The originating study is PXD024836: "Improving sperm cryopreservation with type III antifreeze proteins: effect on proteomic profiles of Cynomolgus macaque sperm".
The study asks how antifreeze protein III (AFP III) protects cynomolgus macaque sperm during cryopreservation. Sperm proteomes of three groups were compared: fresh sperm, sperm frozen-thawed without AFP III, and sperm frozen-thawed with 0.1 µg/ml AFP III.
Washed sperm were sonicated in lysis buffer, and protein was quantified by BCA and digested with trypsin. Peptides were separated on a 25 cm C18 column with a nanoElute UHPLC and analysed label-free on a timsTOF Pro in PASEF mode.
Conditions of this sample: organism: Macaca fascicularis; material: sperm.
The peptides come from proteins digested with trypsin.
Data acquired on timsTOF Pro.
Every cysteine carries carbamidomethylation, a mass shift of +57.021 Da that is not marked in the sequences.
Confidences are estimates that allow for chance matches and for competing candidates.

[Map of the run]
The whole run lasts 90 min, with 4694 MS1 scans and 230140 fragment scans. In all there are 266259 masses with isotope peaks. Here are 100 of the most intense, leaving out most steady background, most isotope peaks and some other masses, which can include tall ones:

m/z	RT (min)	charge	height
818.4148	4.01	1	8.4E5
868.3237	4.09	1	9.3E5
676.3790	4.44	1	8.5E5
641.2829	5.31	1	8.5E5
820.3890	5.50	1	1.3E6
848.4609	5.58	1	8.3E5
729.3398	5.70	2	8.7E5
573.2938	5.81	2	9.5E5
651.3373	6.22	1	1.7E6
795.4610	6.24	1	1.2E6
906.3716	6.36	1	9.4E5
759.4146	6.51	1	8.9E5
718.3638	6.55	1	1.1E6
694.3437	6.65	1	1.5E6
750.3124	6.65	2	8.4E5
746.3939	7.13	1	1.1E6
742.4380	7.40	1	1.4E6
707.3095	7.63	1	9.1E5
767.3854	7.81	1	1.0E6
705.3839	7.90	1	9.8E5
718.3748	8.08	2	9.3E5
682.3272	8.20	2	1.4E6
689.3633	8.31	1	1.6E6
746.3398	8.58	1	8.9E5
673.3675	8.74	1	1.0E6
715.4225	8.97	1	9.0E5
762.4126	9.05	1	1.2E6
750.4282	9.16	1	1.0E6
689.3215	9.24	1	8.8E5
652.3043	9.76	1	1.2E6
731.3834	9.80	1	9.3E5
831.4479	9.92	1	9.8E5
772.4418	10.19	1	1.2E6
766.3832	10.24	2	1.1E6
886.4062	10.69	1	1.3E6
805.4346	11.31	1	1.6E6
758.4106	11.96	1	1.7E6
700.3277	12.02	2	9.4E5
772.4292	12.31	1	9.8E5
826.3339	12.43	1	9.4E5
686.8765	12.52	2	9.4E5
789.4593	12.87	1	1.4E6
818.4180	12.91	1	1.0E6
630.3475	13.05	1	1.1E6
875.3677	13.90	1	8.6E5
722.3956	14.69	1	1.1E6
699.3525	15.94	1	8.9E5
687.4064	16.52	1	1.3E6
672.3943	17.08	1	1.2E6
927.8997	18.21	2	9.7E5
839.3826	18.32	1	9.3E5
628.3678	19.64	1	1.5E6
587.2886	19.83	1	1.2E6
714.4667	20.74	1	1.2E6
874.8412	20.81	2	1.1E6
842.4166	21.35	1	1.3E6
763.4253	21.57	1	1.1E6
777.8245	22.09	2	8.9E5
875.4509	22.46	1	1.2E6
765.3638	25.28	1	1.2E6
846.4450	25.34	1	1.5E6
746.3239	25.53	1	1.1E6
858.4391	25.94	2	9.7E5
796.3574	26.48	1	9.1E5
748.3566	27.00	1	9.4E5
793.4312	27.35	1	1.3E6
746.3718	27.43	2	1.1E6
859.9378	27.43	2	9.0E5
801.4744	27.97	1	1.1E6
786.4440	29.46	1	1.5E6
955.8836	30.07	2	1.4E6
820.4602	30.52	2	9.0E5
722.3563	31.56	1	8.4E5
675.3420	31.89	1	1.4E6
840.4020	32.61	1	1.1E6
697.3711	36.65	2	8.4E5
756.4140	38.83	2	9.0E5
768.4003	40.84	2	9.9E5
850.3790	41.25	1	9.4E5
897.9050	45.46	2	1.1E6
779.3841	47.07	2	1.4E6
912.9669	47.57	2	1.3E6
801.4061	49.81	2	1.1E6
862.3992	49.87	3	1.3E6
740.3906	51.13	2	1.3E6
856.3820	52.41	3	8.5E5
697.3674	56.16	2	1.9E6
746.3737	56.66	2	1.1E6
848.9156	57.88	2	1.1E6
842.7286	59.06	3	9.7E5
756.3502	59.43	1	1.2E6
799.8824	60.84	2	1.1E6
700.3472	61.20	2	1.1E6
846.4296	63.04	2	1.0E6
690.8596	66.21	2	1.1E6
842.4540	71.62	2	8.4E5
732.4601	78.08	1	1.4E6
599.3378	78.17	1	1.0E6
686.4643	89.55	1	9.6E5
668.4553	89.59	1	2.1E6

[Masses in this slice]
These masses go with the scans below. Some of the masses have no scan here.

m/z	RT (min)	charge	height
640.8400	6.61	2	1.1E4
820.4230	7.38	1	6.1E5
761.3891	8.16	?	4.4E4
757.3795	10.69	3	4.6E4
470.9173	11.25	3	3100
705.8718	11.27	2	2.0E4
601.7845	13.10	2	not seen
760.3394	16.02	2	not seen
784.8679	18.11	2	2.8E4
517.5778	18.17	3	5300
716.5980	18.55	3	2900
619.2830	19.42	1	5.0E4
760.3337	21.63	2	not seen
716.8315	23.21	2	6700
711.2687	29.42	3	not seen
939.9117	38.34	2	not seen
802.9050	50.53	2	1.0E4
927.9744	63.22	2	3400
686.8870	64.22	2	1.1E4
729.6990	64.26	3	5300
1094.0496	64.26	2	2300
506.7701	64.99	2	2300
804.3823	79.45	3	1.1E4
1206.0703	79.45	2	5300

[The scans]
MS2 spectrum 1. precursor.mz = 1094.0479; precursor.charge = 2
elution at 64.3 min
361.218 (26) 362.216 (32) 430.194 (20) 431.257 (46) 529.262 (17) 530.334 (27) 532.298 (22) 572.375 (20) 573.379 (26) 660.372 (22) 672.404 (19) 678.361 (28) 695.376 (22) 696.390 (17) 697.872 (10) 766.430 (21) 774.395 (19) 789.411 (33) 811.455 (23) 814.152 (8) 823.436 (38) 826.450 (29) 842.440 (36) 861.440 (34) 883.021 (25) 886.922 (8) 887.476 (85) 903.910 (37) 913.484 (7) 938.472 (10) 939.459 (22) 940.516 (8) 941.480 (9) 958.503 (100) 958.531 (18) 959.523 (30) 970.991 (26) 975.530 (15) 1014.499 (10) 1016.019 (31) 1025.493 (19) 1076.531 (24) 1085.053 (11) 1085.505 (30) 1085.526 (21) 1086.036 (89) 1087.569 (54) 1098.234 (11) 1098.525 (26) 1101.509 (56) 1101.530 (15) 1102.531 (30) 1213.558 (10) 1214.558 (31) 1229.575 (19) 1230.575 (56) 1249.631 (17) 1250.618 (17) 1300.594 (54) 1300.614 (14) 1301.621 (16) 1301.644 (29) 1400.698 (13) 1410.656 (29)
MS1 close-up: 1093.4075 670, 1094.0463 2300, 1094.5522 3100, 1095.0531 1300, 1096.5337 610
Peak annotations: b8 at 887.476 | y7 at 823.436 | y5-NH3 at 678.361 | b5 at 530.334 | y3 at 361.218 | y17++ at 970.991 | y5 at 695.376 | y6 at 766.430 | p-NH3++ at 1085.526 | y10 at 1229.575 | b9 at 958.531 | b11 at 1249.631 | y11 iso1 at 1301.621 | y9 at 1101.530 | y11 at 1300.614 | p-H2O++ at 1085.053 | y8 at 938.472 | b9-H2O at 940.516
Proposed peptide: VFLLGEEVAQYDGAYK[Carbamyl]VSR (prob. 0.90)

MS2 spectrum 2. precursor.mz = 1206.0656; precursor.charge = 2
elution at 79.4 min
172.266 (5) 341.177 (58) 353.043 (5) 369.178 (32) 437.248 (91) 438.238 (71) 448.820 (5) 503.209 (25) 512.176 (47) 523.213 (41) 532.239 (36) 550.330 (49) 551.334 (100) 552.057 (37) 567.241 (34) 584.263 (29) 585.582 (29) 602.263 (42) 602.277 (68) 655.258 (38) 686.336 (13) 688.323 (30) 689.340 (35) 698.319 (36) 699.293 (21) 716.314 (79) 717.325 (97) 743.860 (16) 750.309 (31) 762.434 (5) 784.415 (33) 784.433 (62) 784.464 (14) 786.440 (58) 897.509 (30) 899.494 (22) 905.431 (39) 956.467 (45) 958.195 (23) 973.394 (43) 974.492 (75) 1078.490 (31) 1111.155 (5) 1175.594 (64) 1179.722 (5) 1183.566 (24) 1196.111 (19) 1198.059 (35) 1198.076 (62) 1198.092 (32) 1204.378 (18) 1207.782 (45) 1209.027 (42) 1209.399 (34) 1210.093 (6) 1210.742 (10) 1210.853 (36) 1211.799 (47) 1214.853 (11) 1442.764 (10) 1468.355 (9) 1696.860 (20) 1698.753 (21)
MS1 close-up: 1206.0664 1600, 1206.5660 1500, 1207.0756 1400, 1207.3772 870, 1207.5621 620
Peak annotations: y4 at 437.248 | b7 at 716.314 | b6 at 602.277 | y7 at 784.433 | y5 at 550.330 | b9 at 973.394 | y16++ at 905.431 | b7-H2O at 698.319 | a7 at 688.323 | y8 at 897.509 | b6-H2O at 584.263 | b5 at 503.209 | b7-NH3 at 699.293
Proposed peptide: ATENSVNPCPDDTLISFLPLAH (prob. 0.90)

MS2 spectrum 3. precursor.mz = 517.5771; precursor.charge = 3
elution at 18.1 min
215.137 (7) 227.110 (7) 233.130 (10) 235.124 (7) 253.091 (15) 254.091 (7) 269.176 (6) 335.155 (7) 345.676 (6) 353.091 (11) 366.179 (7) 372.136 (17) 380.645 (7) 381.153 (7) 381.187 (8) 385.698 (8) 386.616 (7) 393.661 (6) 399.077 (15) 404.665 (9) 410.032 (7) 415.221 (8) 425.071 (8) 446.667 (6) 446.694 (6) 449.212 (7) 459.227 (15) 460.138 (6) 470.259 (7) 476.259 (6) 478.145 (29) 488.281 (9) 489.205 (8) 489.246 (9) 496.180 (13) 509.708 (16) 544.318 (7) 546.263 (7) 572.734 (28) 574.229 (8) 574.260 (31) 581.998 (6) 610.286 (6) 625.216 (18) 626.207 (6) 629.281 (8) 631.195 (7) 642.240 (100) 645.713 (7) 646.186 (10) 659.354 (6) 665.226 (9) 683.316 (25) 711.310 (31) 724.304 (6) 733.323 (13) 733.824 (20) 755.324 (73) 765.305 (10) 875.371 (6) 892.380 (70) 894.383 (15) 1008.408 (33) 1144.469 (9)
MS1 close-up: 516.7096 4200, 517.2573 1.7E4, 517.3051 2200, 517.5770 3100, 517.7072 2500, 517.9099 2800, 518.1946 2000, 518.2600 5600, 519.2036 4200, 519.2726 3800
Peak annotations: y4 at 642.240 | y5 at 755.324 | y6 at 892.380 | y3-NH3 at 478.145 | y8++ at 572.734 | y4-NH3 at 625.216 | int(HD) at 253.091 | y8 at 1144.469 | y9++ at 629.281 | b5 at 544.318 | y6++ at 446.694 | b6 at 659.354 | y6-NH3 at 875.371
Proposed peptide: LT[Dehydrated]PIHDHIFCCR (prob. 0.75)

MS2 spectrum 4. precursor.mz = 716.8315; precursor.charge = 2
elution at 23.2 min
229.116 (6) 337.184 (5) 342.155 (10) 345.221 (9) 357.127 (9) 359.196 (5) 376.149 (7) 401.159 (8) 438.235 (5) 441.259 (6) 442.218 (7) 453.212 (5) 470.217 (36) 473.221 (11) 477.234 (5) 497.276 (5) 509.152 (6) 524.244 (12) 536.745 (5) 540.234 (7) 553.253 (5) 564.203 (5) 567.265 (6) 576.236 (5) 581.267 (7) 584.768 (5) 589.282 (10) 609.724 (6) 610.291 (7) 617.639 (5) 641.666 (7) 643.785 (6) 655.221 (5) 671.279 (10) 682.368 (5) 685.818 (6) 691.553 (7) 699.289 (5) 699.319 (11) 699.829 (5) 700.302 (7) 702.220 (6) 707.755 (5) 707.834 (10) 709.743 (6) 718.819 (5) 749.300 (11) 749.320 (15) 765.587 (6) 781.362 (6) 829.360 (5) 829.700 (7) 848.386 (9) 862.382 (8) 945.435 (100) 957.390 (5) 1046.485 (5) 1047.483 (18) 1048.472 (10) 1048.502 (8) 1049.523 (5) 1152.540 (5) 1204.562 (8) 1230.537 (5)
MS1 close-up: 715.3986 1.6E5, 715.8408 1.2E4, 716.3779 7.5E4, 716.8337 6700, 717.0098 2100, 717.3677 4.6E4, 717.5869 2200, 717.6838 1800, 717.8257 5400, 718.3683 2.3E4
Peak annotations: y8 at 945.435 | b5-H2O at 470.217 | y6 at 749.320 | y8++ at 473.221 | p-H2O++ at 707.834 | y5 at 589.282 | y7 at 848.386 | y3 at 345.221 | y11 at 1204.562 | b2 at 229.116 | y9 at 1046.485
Proposed peptide: LDGTTPVCEDIGR (prob. 0.99)

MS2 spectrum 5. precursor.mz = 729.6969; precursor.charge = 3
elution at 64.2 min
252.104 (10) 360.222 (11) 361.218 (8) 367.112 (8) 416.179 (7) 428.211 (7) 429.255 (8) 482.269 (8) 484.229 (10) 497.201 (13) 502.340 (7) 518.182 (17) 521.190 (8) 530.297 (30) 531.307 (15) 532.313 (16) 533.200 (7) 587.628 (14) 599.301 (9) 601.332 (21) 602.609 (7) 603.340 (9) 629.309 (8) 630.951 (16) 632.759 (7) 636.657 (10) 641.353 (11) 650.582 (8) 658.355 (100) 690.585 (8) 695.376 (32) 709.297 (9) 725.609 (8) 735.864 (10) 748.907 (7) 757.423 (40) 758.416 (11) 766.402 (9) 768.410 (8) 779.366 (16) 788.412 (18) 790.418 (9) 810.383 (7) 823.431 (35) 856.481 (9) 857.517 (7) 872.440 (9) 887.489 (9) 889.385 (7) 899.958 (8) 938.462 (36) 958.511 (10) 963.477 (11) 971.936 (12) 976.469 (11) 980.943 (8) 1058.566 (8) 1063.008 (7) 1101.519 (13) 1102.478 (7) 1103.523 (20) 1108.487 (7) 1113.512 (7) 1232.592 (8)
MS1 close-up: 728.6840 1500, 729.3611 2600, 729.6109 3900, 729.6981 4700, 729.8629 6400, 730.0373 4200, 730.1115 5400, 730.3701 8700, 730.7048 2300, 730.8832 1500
Same neutral mass as scan 1, at another charge and at about the same time. Recurring here: scan 1's b8, b9, y3, y5, y7, y8 and y9.
Peak annotations: y8 at 938.462 | y7 at 823.431 | y5 at 695.376 | b7 at 788.412 | y4 at 532.313 | y9 at 1101.519 | b3 at 360.222 | b17++ at 963.477 | b6-H2O at 641.353 | b9 at 958.511 | b8 at 887.489 | y6 at 766.402 | b11-NH3 at 1232.592 | y3 at 361.218 | int(EVAQ) at 428.211
Proposed peptide: VFLLGEEVAQYDGAYK[Carbamyl]VSR (prob. 0.90)

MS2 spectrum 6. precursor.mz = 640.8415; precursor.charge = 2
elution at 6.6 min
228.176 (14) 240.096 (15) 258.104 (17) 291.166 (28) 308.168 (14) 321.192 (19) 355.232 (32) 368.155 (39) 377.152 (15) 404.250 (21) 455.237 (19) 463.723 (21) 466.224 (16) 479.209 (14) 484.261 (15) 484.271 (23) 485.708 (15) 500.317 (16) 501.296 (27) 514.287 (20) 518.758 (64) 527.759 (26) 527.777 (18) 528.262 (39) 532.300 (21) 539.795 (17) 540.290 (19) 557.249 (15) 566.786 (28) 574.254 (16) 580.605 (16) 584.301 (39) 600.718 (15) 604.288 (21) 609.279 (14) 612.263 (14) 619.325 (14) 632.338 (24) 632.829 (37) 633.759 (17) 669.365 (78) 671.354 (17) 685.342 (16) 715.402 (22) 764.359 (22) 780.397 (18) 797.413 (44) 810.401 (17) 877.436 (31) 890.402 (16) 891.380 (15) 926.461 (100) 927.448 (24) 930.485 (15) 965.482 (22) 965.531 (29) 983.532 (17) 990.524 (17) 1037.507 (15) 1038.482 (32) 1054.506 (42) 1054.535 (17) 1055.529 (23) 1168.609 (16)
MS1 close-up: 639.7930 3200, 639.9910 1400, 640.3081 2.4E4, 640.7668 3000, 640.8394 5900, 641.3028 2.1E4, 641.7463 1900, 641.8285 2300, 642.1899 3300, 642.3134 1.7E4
Peak annotations: y8 at 926.461 | y6 at 669.365 | y9-H2O++ at 518.758 | y7 at 797.413 | y10++ at 584.301 | b3 at 355.232 | b7 at 877.436 | y3 at 291.166 | y9++ at 527.759 | p-NH3++ at 632.338 | b4 at 484.271 | y5 at 532.300 | y4 at 404.250 | y5-H2O at 514.287 | y7-NH3 at 780.397 | b8 at 990.524 | y9 at 1054.535 | y9-NH3 at 1037.507
Proposed peptide: LLQEQHQLSGK (prob. 0.99)

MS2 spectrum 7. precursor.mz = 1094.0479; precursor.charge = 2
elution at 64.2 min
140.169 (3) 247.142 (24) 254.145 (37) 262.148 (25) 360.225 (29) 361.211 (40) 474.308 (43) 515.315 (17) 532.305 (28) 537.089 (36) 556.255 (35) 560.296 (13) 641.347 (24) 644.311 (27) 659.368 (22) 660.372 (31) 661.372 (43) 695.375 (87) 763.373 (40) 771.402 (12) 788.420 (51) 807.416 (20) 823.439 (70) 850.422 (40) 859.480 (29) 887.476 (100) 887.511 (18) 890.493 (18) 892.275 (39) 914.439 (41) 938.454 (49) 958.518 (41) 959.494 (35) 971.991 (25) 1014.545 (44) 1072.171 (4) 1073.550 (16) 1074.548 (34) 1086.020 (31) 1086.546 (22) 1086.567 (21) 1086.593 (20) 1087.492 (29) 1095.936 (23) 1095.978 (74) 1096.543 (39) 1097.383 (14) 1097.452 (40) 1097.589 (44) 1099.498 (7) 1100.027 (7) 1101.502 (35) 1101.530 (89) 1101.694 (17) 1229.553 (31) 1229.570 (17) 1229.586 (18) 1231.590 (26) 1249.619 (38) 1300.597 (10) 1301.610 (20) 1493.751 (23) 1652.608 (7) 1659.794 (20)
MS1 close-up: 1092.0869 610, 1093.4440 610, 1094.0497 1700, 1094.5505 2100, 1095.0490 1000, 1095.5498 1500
Same precursor as scan 1 and at about the same time. Shared peaks include scan 1's b11, y3, y5, y7, y8, y9, y10 and y11.
Peak annotations: b8 at 887.476 | y9 at 1101.530 | y5 at 695.375 | y7 at 823.439 | b7 at 788.420 | y8 at 938.454 | y16++ at 914.439 | b9 at 958.518 | y3 at 361.211 | b11 at 1249.619 | b3 at 360.225 | a8 at 859.480 | y4 at 532.305 | y2 at 262.148 | b2 at 247.142 | b6 at 659.368 | b10 at 1086.593 | y10 at 1229.586 | y11 at 1300.597
Proposed peptide: VFLLGEEVAQYDGAYK[Carbamyl]VSR (prob. 0.85)

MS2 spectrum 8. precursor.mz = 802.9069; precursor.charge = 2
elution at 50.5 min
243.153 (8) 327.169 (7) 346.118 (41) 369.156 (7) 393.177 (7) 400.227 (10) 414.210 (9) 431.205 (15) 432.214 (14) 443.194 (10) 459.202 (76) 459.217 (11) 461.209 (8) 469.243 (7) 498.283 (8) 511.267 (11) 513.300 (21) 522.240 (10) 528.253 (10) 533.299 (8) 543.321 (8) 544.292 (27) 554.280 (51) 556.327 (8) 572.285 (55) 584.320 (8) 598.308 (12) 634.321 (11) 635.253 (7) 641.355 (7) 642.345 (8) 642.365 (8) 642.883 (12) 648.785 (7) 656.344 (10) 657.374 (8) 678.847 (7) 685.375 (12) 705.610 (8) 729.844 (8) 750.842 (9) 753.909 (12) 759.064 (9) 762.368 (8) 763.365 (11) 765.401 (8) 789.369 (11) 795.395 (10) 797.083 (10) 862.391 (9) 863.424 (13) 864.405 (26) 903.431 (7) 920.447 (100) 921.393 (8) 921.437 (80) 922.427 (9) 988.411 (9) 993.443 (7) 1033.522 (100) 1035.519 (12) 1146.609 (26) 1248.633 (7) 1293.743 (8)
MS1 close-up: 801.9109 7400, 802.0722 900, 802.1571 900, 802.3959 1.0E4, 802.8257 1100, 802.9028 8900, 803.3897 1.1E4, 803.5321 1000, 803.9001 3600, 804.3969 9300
Peak annotations: y9 at 1033.522 | y8 at 920.447 | b4 at 459.202 | b5 at 572.285 | b5-H2O at 554.280 | b3 at 346.118 | a5 at 544.292 | y10 at 1146.609 | y7++ at 432.214 | y7 at 863.424 | b6 at 685.375 | y5 at 634.321 | a6 at 657.374 | y6 at 762.368 | y3 at 393.177 | y12-H2O++ at 678.847 | y8-NH3 at 903.431
Proposed peptide: TEDLILGTQLQDMK (prob. 0.99)

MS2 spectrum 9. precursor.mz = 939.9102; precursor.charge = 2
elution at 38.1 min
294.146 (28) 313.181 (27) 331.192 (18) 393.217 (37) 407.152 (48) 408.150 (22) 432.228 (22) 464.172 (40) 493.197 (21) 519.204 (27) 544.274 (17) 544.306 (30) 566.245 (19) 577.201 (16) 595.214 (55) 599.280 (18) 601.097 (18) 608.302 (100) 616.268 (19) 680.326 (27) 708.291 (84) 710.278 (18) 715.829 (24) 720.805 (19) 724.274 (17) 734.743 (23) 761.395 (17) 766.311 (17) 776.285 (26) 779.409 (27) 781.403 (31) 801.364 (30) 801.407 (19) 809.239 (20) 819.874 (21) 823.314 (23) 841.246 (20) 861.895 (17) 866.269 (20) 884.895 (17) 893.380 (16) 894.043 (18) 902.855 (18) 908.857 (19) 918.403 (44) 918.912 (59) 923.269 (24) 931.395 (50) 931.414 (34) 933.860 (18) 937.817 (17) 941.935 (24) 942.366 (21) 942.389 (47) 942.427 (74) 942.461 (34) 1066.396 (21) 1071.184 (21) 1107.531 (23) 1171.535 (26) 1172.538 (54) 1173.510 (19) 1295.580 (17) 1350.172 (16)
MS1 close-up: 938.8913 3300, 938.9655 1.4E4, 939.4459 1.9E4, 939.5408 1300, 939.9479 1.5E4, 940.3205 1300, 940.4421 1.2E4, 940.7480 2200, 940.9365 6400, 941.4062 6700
Peak annotations: y5 at 608.302 | b6 at 708.291 | b5 at 595.214 | b3 at 407.152 | b4 at 464.172 | y3 at 393.217 | p-NH3++ at 931.414 | y7 at 942.461 | y5-CH4SO at 544.306 | y13++ at 801.364 | y2 at 294.146 | y6 at 779.409 | y9 at 1171.535 | y9-CH4SO at 1107.531 | b7 at 823.314 | y6-H2O at 761.395 | b5-H2O at 577.201
Proposed peptide: NYEGMIDNYK[Carbamyl]SQVM[Oxidation]K (prob. 0.90)

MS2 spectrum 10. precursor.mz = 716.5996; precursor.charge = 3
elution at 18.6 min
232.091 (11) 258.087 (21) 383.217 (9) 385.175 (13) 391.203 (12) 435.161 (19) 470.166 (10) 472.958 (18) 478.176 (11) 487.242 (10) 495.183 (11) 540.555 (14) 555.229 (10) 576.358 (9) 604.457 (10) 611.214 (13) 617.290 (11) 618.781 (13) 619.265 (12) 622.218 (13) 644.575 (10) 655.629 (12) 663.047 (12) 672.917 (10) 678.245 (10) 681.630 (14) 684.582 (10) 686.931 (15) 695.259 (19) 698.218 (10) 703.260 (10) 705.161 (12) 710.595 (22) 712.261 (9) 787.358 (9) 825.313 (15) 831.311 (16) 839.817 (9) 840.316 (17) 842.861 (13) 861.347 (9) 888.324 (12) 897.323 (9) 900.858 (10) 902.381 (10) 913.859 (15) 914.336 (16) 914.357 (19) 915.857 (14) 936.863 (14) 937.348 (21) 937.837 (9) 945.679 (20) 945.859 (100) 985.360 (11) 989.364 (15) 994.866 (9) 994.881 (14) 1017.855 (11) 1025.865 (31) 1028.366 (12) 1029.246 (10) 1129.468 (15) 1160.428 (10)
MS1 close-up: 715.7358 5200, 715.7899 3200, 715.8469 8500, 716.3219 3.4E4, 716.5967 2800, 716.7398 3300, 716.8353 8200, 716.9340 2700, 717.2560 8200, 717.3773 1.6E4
Peak annotations: y16++ at 945.859 | y17++ at 1025.865 | p-H2O+++ at 710.595 | y16-NH3++ at 937.348 | b2 at 258.087 | y16-CH4SO++ iso1 at 914.357 | y14++ iso1 at 840.316 | y6 at 831.311 | y8 at 989.364 | y16-CH4SO++ at 913.859 | y10-CH4SO at 1129.468 | y16-H2O++ at 936.863 | int(PDTCH) at 611.214 | y7 at 888.324 | b8++ at 478.176 | y8++ at 495.183 | b4 at 470.166 | y15++ at 897.323 | y14++ at 839.817
Proposed peptide: PCPDTCHSGFTGM[Oxidation]FCSDR (prob. 0.90)

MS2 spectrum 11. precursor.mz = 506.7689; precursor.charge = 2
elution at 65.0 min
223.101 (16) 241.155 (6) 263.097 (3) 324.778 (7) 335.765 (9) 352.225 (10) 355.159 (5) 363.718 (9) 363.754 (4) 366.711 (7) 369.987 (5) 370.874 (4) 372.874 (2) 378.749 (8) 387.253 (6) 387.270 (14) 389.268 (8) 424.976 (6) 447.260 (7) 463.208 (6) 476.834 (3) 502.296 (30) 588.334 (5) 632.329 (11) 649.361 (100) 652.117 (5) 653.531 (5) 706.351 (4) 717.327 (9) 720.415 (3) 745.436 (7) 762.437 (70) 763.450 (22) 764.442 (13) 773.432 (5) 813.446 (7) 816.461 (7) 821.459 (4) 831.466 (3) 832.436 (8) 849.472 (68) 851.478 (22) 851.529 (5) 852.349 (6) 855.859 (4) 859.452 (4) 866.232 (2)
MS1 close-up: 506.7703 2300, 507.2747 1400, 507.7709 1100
Peak annotations: y5 at 649.361 | y6 at 762.437 | y7 at 849.472 | y4 at 502.296 | y3 at 387.270 | y5-NH3 at 632.329 | y7-NH3 at 832.436 | y6-NH3 at 745.436 | y7-H2O at 831.466
Proposed peptide: YSIFDVLR (prob. 0.99)

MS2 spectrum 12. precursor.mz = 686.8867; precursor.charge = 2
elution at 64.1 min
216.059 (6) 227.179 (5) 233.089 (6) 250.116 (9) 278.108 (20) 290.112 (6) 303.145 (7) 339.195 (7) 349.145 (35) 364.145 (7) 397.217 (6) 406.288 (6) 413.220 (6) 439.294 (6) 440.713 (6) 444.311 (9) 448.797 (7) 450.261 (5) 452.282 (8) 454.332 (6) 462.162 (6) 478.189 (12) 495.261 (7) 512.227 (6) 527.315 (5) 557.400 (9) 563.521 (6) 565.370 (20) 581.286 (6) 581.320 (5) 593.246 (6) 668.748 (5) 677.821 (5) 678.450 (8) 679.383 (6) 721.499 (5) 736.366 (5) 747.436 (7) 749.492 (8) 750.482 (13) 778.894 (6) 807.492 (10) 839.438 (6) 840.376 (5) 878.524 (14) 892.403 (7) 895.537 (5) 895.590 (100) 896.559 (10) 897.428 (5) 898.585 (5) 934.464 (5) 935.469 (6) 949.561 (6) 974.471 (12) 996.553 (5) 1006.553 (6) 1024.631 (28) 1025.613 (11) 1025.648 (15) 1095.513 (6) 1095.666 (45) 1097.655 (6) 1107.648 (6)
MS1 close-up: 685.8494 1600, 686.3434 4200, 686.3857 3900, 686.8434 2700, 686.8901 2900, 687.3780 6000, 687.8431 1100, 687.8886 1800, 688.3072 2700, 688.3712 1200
Peak annotations: y8 at 895.590 | y10 at 1095.666 | b3 at 349.145 | y9 at 1024.631 | b2 at 278.108 | b4 at 478.189 | y4 at 444.311 | a2 at 250.116 | y5 at 557.400 | int(PLQL) at 452.282 | int(PLQLLL) at 678.450 | int(YAE) at 364.145
Proposed peptide: NYAEPLQLLLAK (prob. 0.90)

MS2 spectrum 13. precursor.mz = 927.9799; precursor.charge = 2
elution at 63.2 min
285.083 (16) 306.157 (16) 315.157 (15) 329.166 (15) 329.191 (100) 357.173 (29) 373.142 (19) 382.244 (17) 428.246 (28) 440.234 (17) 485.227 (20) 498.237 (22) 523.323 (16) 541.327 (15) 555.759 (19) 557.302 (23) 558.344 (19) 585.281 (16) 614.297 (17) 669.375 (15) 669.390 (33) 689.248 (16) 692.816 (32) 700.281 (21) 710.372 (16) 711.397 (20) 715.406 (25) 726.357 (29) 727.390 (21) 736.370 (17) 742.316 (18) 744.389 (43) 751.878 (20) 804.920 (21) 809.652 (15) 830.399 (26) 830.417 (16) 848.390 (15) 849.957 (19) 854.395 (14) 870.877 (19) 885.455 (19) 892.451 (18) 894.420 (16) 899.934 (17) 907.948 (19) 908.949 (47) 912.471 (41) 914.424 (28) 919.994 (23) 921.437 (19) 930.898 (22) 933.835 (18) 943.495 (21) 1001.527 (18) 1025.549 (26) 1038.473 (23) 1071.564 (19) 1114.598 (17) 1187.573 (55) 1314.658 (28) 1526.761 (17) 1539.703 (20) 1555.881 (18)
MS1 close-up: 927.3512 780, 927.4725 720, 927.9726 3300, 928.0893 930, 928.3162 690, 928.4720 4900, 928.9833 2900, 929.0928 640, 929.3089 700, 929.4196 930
Peak annotations: y3 at 329.191 | b10 at 912.471 | b7 at 669.390 | int(LQD) at 357.173 | b5 at 428.246 | y12 at 1314.658 | b11 at 1025.549 | y6 at 715.406 | y8 at 943.495 | y10 at 1071.564 | y17++ at 892.451 | b15 at 1526.761 | b6-H2O at 523.323 | y5-NH3 at 585.281 | y7 at 830.417 | b6 at 541.327
Proposed peptide: ASGVLLQDGAIDLCLPGR (prob. 0.90)

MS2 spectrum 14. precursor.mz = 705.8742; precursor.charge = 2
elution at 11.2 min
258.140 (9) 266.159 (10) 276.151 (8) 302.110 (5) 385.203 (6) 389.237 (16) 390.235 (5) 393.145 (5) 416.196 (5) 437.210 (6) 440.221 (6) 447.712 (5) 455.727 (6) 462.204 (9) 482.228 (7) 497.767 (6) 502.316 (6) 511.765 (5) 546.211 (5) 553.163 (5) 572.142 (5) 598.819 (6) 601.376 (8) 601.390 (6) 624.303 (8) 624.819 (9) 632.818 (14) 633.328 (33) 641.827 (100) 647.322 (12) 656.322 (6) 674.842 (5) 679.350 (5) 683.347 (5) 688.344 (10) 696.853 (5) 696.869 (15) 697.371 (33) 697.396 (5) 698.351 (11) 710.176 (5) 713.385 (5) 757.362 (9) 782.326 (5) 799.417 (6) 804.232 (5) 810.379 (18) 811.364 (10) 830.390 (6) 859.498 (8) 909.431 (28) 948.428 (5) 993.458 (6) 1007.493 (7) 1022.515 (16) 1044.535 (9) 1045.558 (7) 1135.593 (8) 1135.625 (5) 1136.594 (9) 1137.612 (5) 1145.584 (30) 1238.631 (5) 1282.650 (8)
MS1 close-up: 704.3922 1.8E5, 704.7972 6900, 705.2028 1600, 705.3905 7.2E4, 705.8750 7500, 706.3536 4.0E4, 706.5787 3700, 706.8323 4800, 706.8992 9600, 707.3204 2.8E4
Peak annotations: y12++ at 641.827 | p-NH3++ at 697.371 | y12-NH3++ at 633.328 | y11 at 1145.584 | b9 at 909.431 | b8 at 810.379 | b10 at 1022.515 | y3 at 389.237 | p-H2O++ at 696.869 | b12++ at 632.818 | b2 at 266.159 | y10 at 1044.535 | y2-H2O at 258.140 | y2 at 276.151 | y12 at 1282.650 | b6 at 624.303 | b4 at 482.228 | y4 at 502.316 | y5 at 601.390 | b11 at 1135.625 | b10++ at 511.765
Proposed peptide: KHTDAAADVLLEK (prob. 0.99)

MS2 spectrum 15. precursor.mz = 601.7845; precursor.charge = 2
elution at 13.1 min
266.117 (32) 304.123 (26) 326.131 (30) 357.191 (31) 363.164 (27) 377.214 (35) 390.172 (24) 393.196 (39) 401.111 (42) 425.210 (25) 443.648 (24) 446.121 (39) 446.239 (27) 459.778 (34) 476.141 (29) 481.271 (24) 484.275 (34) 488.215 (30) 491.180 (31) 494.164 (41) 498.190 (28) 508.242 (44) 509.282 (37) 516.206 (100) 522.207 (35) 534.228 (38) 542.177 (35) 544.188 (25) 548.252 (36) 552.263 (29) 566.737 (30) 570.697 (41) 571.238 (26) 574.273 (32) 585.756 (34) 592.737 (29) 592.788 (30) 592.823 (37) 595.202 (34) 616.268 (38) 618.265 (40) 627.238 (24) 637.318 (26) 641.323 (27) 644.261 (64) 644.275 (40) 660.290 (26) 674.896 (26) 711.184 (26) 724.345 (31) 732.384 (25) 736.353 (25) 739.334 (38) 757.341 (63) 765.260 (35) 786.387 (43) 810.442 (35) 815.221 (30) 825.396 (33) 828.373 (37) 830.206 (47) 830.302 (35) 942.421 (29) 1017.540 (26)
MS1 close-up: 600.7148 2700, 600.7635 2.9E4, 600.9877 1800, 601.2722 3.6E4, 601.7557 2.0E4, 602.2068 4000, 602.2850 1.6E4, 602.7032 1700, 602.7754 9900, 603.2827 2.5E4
Peak annotations: b4 at 516.206 | b5 at 644.261 | b6 at 757.341 | a5 at 616.268 | b6-H2O at 739.334 | b7 at 828.373 | p-H2O++ at 592.788 | b8 at 942.421 | b4-H2O at 498.190 | y4 at 446.239 | b5-NH3 at 627.238
Proposed peptide: QE[Dehydrated]FEQLANNK (prob. 0.40); else QEFE[Dehydrated]QLANNK (prob. 0.40)
Localization is not certain.

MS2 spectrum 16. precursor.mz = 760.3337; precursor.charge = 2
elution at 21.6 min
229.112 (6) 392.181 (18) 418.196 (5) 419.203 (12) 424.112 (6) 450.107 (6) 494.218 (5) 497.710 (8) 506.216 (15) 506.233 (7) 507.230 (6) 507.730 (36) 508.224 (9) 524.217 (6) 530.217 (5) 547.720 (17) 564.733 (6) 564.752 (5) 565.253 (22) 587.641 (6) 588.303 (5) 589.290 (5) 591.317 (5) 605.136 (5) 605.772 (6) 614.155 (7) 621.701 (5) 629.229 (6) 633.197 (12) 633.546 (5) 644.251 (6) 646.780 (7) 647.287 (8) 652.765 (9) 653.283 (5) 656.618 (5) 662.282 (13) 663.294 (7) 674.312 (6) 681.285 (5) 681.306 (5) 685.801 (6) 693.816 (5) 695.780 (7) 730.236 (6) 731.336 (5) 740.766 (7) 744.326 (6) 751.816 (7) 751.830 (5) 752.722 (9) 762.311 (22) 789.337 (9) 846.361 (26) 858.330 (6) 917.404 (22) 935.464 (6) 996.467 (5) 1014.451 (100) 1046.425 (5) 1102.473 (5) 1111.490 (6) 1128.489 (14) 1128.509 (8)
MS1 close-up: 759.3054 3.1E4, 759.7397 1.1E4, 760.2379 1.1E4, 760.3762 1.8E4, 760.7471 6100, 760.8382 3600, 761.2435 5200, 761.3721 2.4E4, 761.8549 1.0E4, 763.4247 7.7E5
Peak annotations: y9 at 1014.451 | y9++ at 507.730 | y7 at 846.361 | y8 at 917.404 | b3 at 392.181 | b4 at 506.216 | y6 at 789.337 | y10 at 1128.509 | y10-NH3 at 1111.490 | y5-NH3 at 644.251 | b6 at 674.312 | y3 at 418.196 | y10++ at 564.752 | p-NH3++ at 751.830 | b7 at 731.336 | y12-H2O++ at 693.816 | b10 at 1102.473
Proposed peptide: DLYNPAGQQDQDR (prob. 0.99)

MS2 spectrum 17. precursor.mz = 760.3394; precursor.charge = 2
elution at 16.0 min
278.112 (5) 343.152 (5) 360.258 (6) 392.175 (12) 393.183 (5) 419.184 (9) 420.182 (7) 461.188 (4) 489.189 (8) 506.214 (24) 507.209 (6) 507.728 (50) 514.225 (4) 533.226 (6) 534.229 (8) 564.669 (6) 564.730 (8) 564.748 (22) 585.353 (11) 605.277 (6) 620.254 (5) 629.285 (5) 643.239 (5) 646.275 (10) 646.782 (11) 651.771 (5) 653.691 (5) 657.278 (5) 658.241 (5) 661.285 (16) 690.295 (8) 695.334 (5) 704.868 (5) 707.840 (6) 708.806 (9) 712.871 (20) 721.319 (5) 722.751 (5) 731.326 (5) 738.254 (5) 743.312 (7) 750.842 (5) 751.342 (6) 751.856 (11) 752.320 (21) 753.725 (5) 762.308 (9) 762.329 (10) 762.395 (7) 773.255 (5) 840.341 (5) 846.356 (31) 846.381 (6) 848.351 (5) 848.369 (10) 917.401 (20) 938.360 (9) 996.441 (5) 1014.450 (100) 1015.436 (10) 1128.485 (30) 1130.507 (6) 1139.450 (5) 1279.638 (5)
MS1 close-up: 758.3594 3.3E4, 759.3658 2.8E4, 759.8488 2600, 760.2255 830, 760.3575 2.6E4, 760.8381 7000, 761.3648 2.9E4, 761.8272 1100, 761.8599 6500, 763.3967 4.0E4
The same precursor as scan 16, but 6 min earlier. Shared peaks include that scan's b4, b7, y7, y8, y9, y9++, y10 and y10++.
Peak annotations: y9 at 1014.450 | y9++ at 507.728 | y10 at 1128.485 | b4 at 506.214 | y10++ at 564.748 | y8 at 917.401 | y5 at 661.285 | b3 at 392.175 | y11++ iso1 at 646.782 | y11++ at 646.275 | b4-NH3 at 489.189 | y4 at 533.226 | p-H2O++ at 751.342 | y7 at 846.381 | b7 at 731.326 | y9-H2O at 996.441 | b6-NH3 at 657.278 | int(YN) at 278.112
Proposed peptide: DLYNPAGQQDQDR (prob. 0.99)

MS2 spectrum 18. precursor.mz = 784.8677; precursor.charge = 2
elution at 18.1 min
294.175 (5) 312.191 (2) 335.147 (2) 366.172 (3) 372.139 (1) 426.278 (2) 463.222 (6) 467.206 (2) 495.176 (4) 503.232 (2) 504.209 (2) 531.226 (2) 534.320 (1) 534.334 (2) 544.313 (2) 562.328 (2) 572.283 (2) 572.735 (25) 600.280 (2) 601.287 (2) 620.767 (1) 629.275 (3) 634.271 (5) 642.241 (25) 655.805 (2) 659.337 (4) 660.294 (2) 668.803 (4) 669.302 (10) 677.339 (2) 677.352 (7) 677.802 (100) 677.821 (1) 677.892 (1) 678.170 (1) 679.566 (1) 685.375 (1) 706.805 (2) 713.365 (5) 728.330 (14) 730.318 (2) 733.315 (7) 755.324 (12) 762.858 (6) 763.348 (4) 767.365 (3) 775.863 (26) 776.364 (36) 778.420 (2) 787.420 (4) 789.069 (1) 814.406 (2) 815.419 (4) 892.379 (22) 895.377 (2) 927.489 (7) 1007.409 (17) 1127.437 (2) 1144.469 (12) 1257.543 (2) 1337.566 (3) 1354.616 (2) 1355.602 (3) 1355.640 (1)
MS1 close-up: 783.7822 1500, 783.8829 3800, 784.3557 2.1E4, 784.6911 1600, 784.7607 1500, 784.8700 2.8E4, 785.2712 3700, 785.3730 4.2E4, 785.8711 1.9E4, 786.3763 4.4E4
Peak annotations: y10++ at 677.802 | p-NH3++ at 776.364 | p-H2O++ at 775.863 | y4 at 642.241 | y8++ at 572.735 | y6 at 892.379 | y7 at 1007.409 | y11++ at 728.330 | y5 at 755.324 | y8 at 1144.469 | y10-NH3++ at 669.302 | b8 at 927.489 | b6 at 677.352 | int(PIHD) at 463.222 | int(PIHDHI) at 713.365 | b3-H2O at 294.175 | y3 at 495.176 | y10-H2O++ at 668.803 | b6-H2O at 659.337 | int(IHD) at 366.172 | y10-NH3 at 1337.566 | y9++ at 629.275 | y2 at 335.147 | a5 at 534.334 | y7++ at 504.209 | b5 at 562.328 | b3 at 312.191 | int(PIHDH) at 600.280 | y9 at 1257.543 | b7 at 814.406 | int(IHDH) at 503.232 | y8-NH3 at 1127.437 | b5-H2O at 544.313 | y10 at 1354.616 | y9-NH3++ at 620.767
Proposed peptide: LTPIHDHIFCCR (prob. 0.99)

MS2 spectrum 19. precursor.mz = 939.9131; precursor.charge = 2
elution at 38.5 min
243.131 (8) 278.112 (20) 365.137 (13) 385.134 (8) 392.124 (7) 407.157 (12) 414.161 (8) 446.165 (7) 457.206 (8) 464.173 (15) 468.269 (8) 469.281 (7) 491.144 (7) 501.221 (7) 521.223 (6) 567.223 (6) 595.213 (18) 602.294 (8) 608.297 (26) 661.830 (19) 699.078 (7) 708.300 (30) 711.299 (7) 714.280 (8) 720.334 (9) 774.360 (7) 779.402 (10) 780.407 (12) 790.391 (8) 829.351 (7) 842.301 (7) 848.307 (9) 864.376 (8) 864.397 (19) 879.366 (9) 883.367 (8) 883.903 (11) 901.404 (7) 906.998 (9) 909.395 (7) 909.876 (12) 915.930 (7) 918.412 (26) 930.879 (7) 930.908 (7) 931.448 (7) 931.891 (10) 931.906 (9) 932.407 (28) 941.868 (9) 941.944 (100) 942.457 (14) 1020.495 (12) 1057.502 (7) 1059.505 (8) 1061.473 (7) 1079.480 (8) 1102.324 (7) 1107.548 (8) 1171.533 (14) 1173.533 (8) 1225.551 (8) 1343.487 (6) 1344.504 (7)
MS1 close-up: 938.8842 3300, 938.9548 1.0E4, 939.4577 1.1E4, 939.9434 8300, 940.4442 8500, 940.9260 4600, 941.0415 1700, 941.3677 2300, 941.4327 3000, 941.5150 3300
The same precursor as scan 9 and at about the same time. The peaks in common include scan 9's b3, b4, b5, b6, y5, y6, y7 and y9.
Peak annotations: b6 at 708.300 | y5 at 608.297 | b2 at 278.112 | b5 at 595.213 | b4 at 464.173 | y9 at 1171.533 | y7 at 942.457 | b3 at 407.157 | y6 at 779.402 | p-H2O++ at 930.908 | b4-H2O at 446.165 | a5 at 567.223
Proposed peptide: NYEGMIDNYK[Carbamyl]SQVM[Oxidation]K (prob. 0.90)

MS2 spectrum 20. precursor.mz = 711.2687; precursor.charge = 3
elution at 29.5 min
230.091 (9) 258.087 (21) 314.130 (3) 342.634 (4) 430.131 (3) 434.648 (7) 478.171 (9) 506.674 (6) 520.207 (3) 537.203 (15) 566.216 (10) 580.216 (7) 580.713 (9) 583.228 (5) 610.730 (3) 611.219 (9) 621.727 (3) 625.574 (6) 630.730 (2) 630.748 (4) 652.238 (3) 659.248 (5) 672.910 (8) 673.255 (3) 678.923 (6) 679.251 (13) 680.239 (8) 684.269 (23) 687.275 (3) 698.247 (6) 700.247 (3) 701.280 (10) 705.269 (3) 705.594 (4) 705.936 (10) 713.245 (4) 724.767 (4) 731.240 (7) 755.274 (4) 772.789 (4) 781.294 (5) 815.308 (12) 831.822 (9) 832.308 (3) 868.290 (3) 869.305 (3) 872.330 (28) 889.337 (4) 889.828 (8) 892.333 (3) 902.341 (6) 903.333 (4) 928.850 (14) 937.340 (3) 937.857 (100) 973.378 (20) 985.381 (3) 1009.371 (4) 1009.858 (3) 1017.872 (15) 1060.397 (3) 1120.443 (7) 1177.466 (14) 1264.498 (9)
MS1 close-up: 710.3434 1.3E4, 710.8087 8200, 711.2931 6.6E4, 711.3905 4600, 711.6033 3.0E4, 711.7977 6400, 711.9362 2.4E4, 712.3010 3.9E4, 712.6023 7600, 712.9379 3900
Relative to scan 10, the neutral mass is about 15.99 Da lighter. The peaks in common include that scan's b2 and b8++. Shifted by that mass, divided by the ion's charge: that scan's y6 to 815.308, y7 to 872.330, y8 to 973.378, y14++ to 831.822, y15++ to 889.337.
Peak annotations: y16++ at 937.857 | y7 at 872.330 | y5 at 684.269 | b2 at 258.087 | y8 at 973.378 | y4 at 537.203 | y17++ at 1017.872 | y16-H2O++ at 928.850 | y10 at 1177.466 | y6 at 815.308 | y12++ at 701.280 | int(PDTCH) at 611.219 | b8++ at 478.171 | a2 at 230.091 | b10++ iso1 at 580.713 | y14++ at 831.822 | y11 at 1264.498 | b6 at 731.240 | b10++ at 580.216 | y9 at 1120.443 | b7++ at 434.648 | int(PDTCHS) at 698.247 | b9++ at 506.674 | y16+++ at 625.574 | y13++ at 781.294 | b12++ at 659.248 | y15++ at 889.337 | y13-NH3++ at 772.789 | b13++ at 724.767 | p-NH3+++ at 705.594 | b15-H2O++ at 869.305 | p-H2O+++ at 705.269 | b11-H2O++ at 621.727 | int(PDT) at 314.130 | b7 at 868.290 | b11++ at 630.730
Proposed peptide: PCPDTCHSGFTGMFCSDR (prob. 0.99)

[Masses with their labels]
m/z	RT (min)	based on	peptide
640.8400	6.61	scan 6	LLQEQHQLSGK
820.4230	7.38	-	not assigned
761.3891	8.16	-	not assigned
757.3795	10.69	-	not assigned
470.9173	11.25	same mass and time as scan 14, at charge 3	KHTDAAADVLLEK
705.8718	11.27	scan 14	KHTDAAADVLLEK
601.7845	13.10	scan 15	QE[Dehydrated]FEQLANNK (only a guess)
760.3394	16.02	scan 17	DLYNPAGQQDQDR
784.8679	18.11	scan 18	LTPIHDHIFCCR
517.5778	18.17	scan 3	LT[Dehydrated]PIHDHIFCCR (uncertain)
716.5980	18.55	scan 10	PCPDTCHSGFTGM[Oxidation]FCSDR
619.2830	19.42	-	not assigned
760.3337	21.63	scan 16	DLYNPAGQQDQDR
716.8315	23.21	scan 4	LDGTTPVCEDIGR
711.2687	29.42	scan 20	PCPDTCHSGFTGMFCSDR
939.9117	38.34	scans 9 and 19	NYEGMIDNYK[Carbamyl]SQVM[Oxidation]K
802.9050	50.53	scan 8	TEDLILGTQLQDMK
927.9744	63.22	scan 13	ASGVLLQDGAIDLCLPGR
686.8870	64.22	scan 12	NYAEPLQLLLAK
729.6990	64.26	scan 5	VFLLGEEVAQYDGAYK[Carbamyl]VSR
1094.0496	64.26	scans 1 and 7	VFLLGEEVAQYDGAYK[Carbamyl]VSR
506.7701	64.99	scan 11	YSIFDVLR
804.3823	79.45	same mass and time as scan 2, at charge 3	ATENSVNPCPDDTLISFLPLAH
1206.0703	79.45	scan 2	ATENSVNPCPDDTLISFLPLAH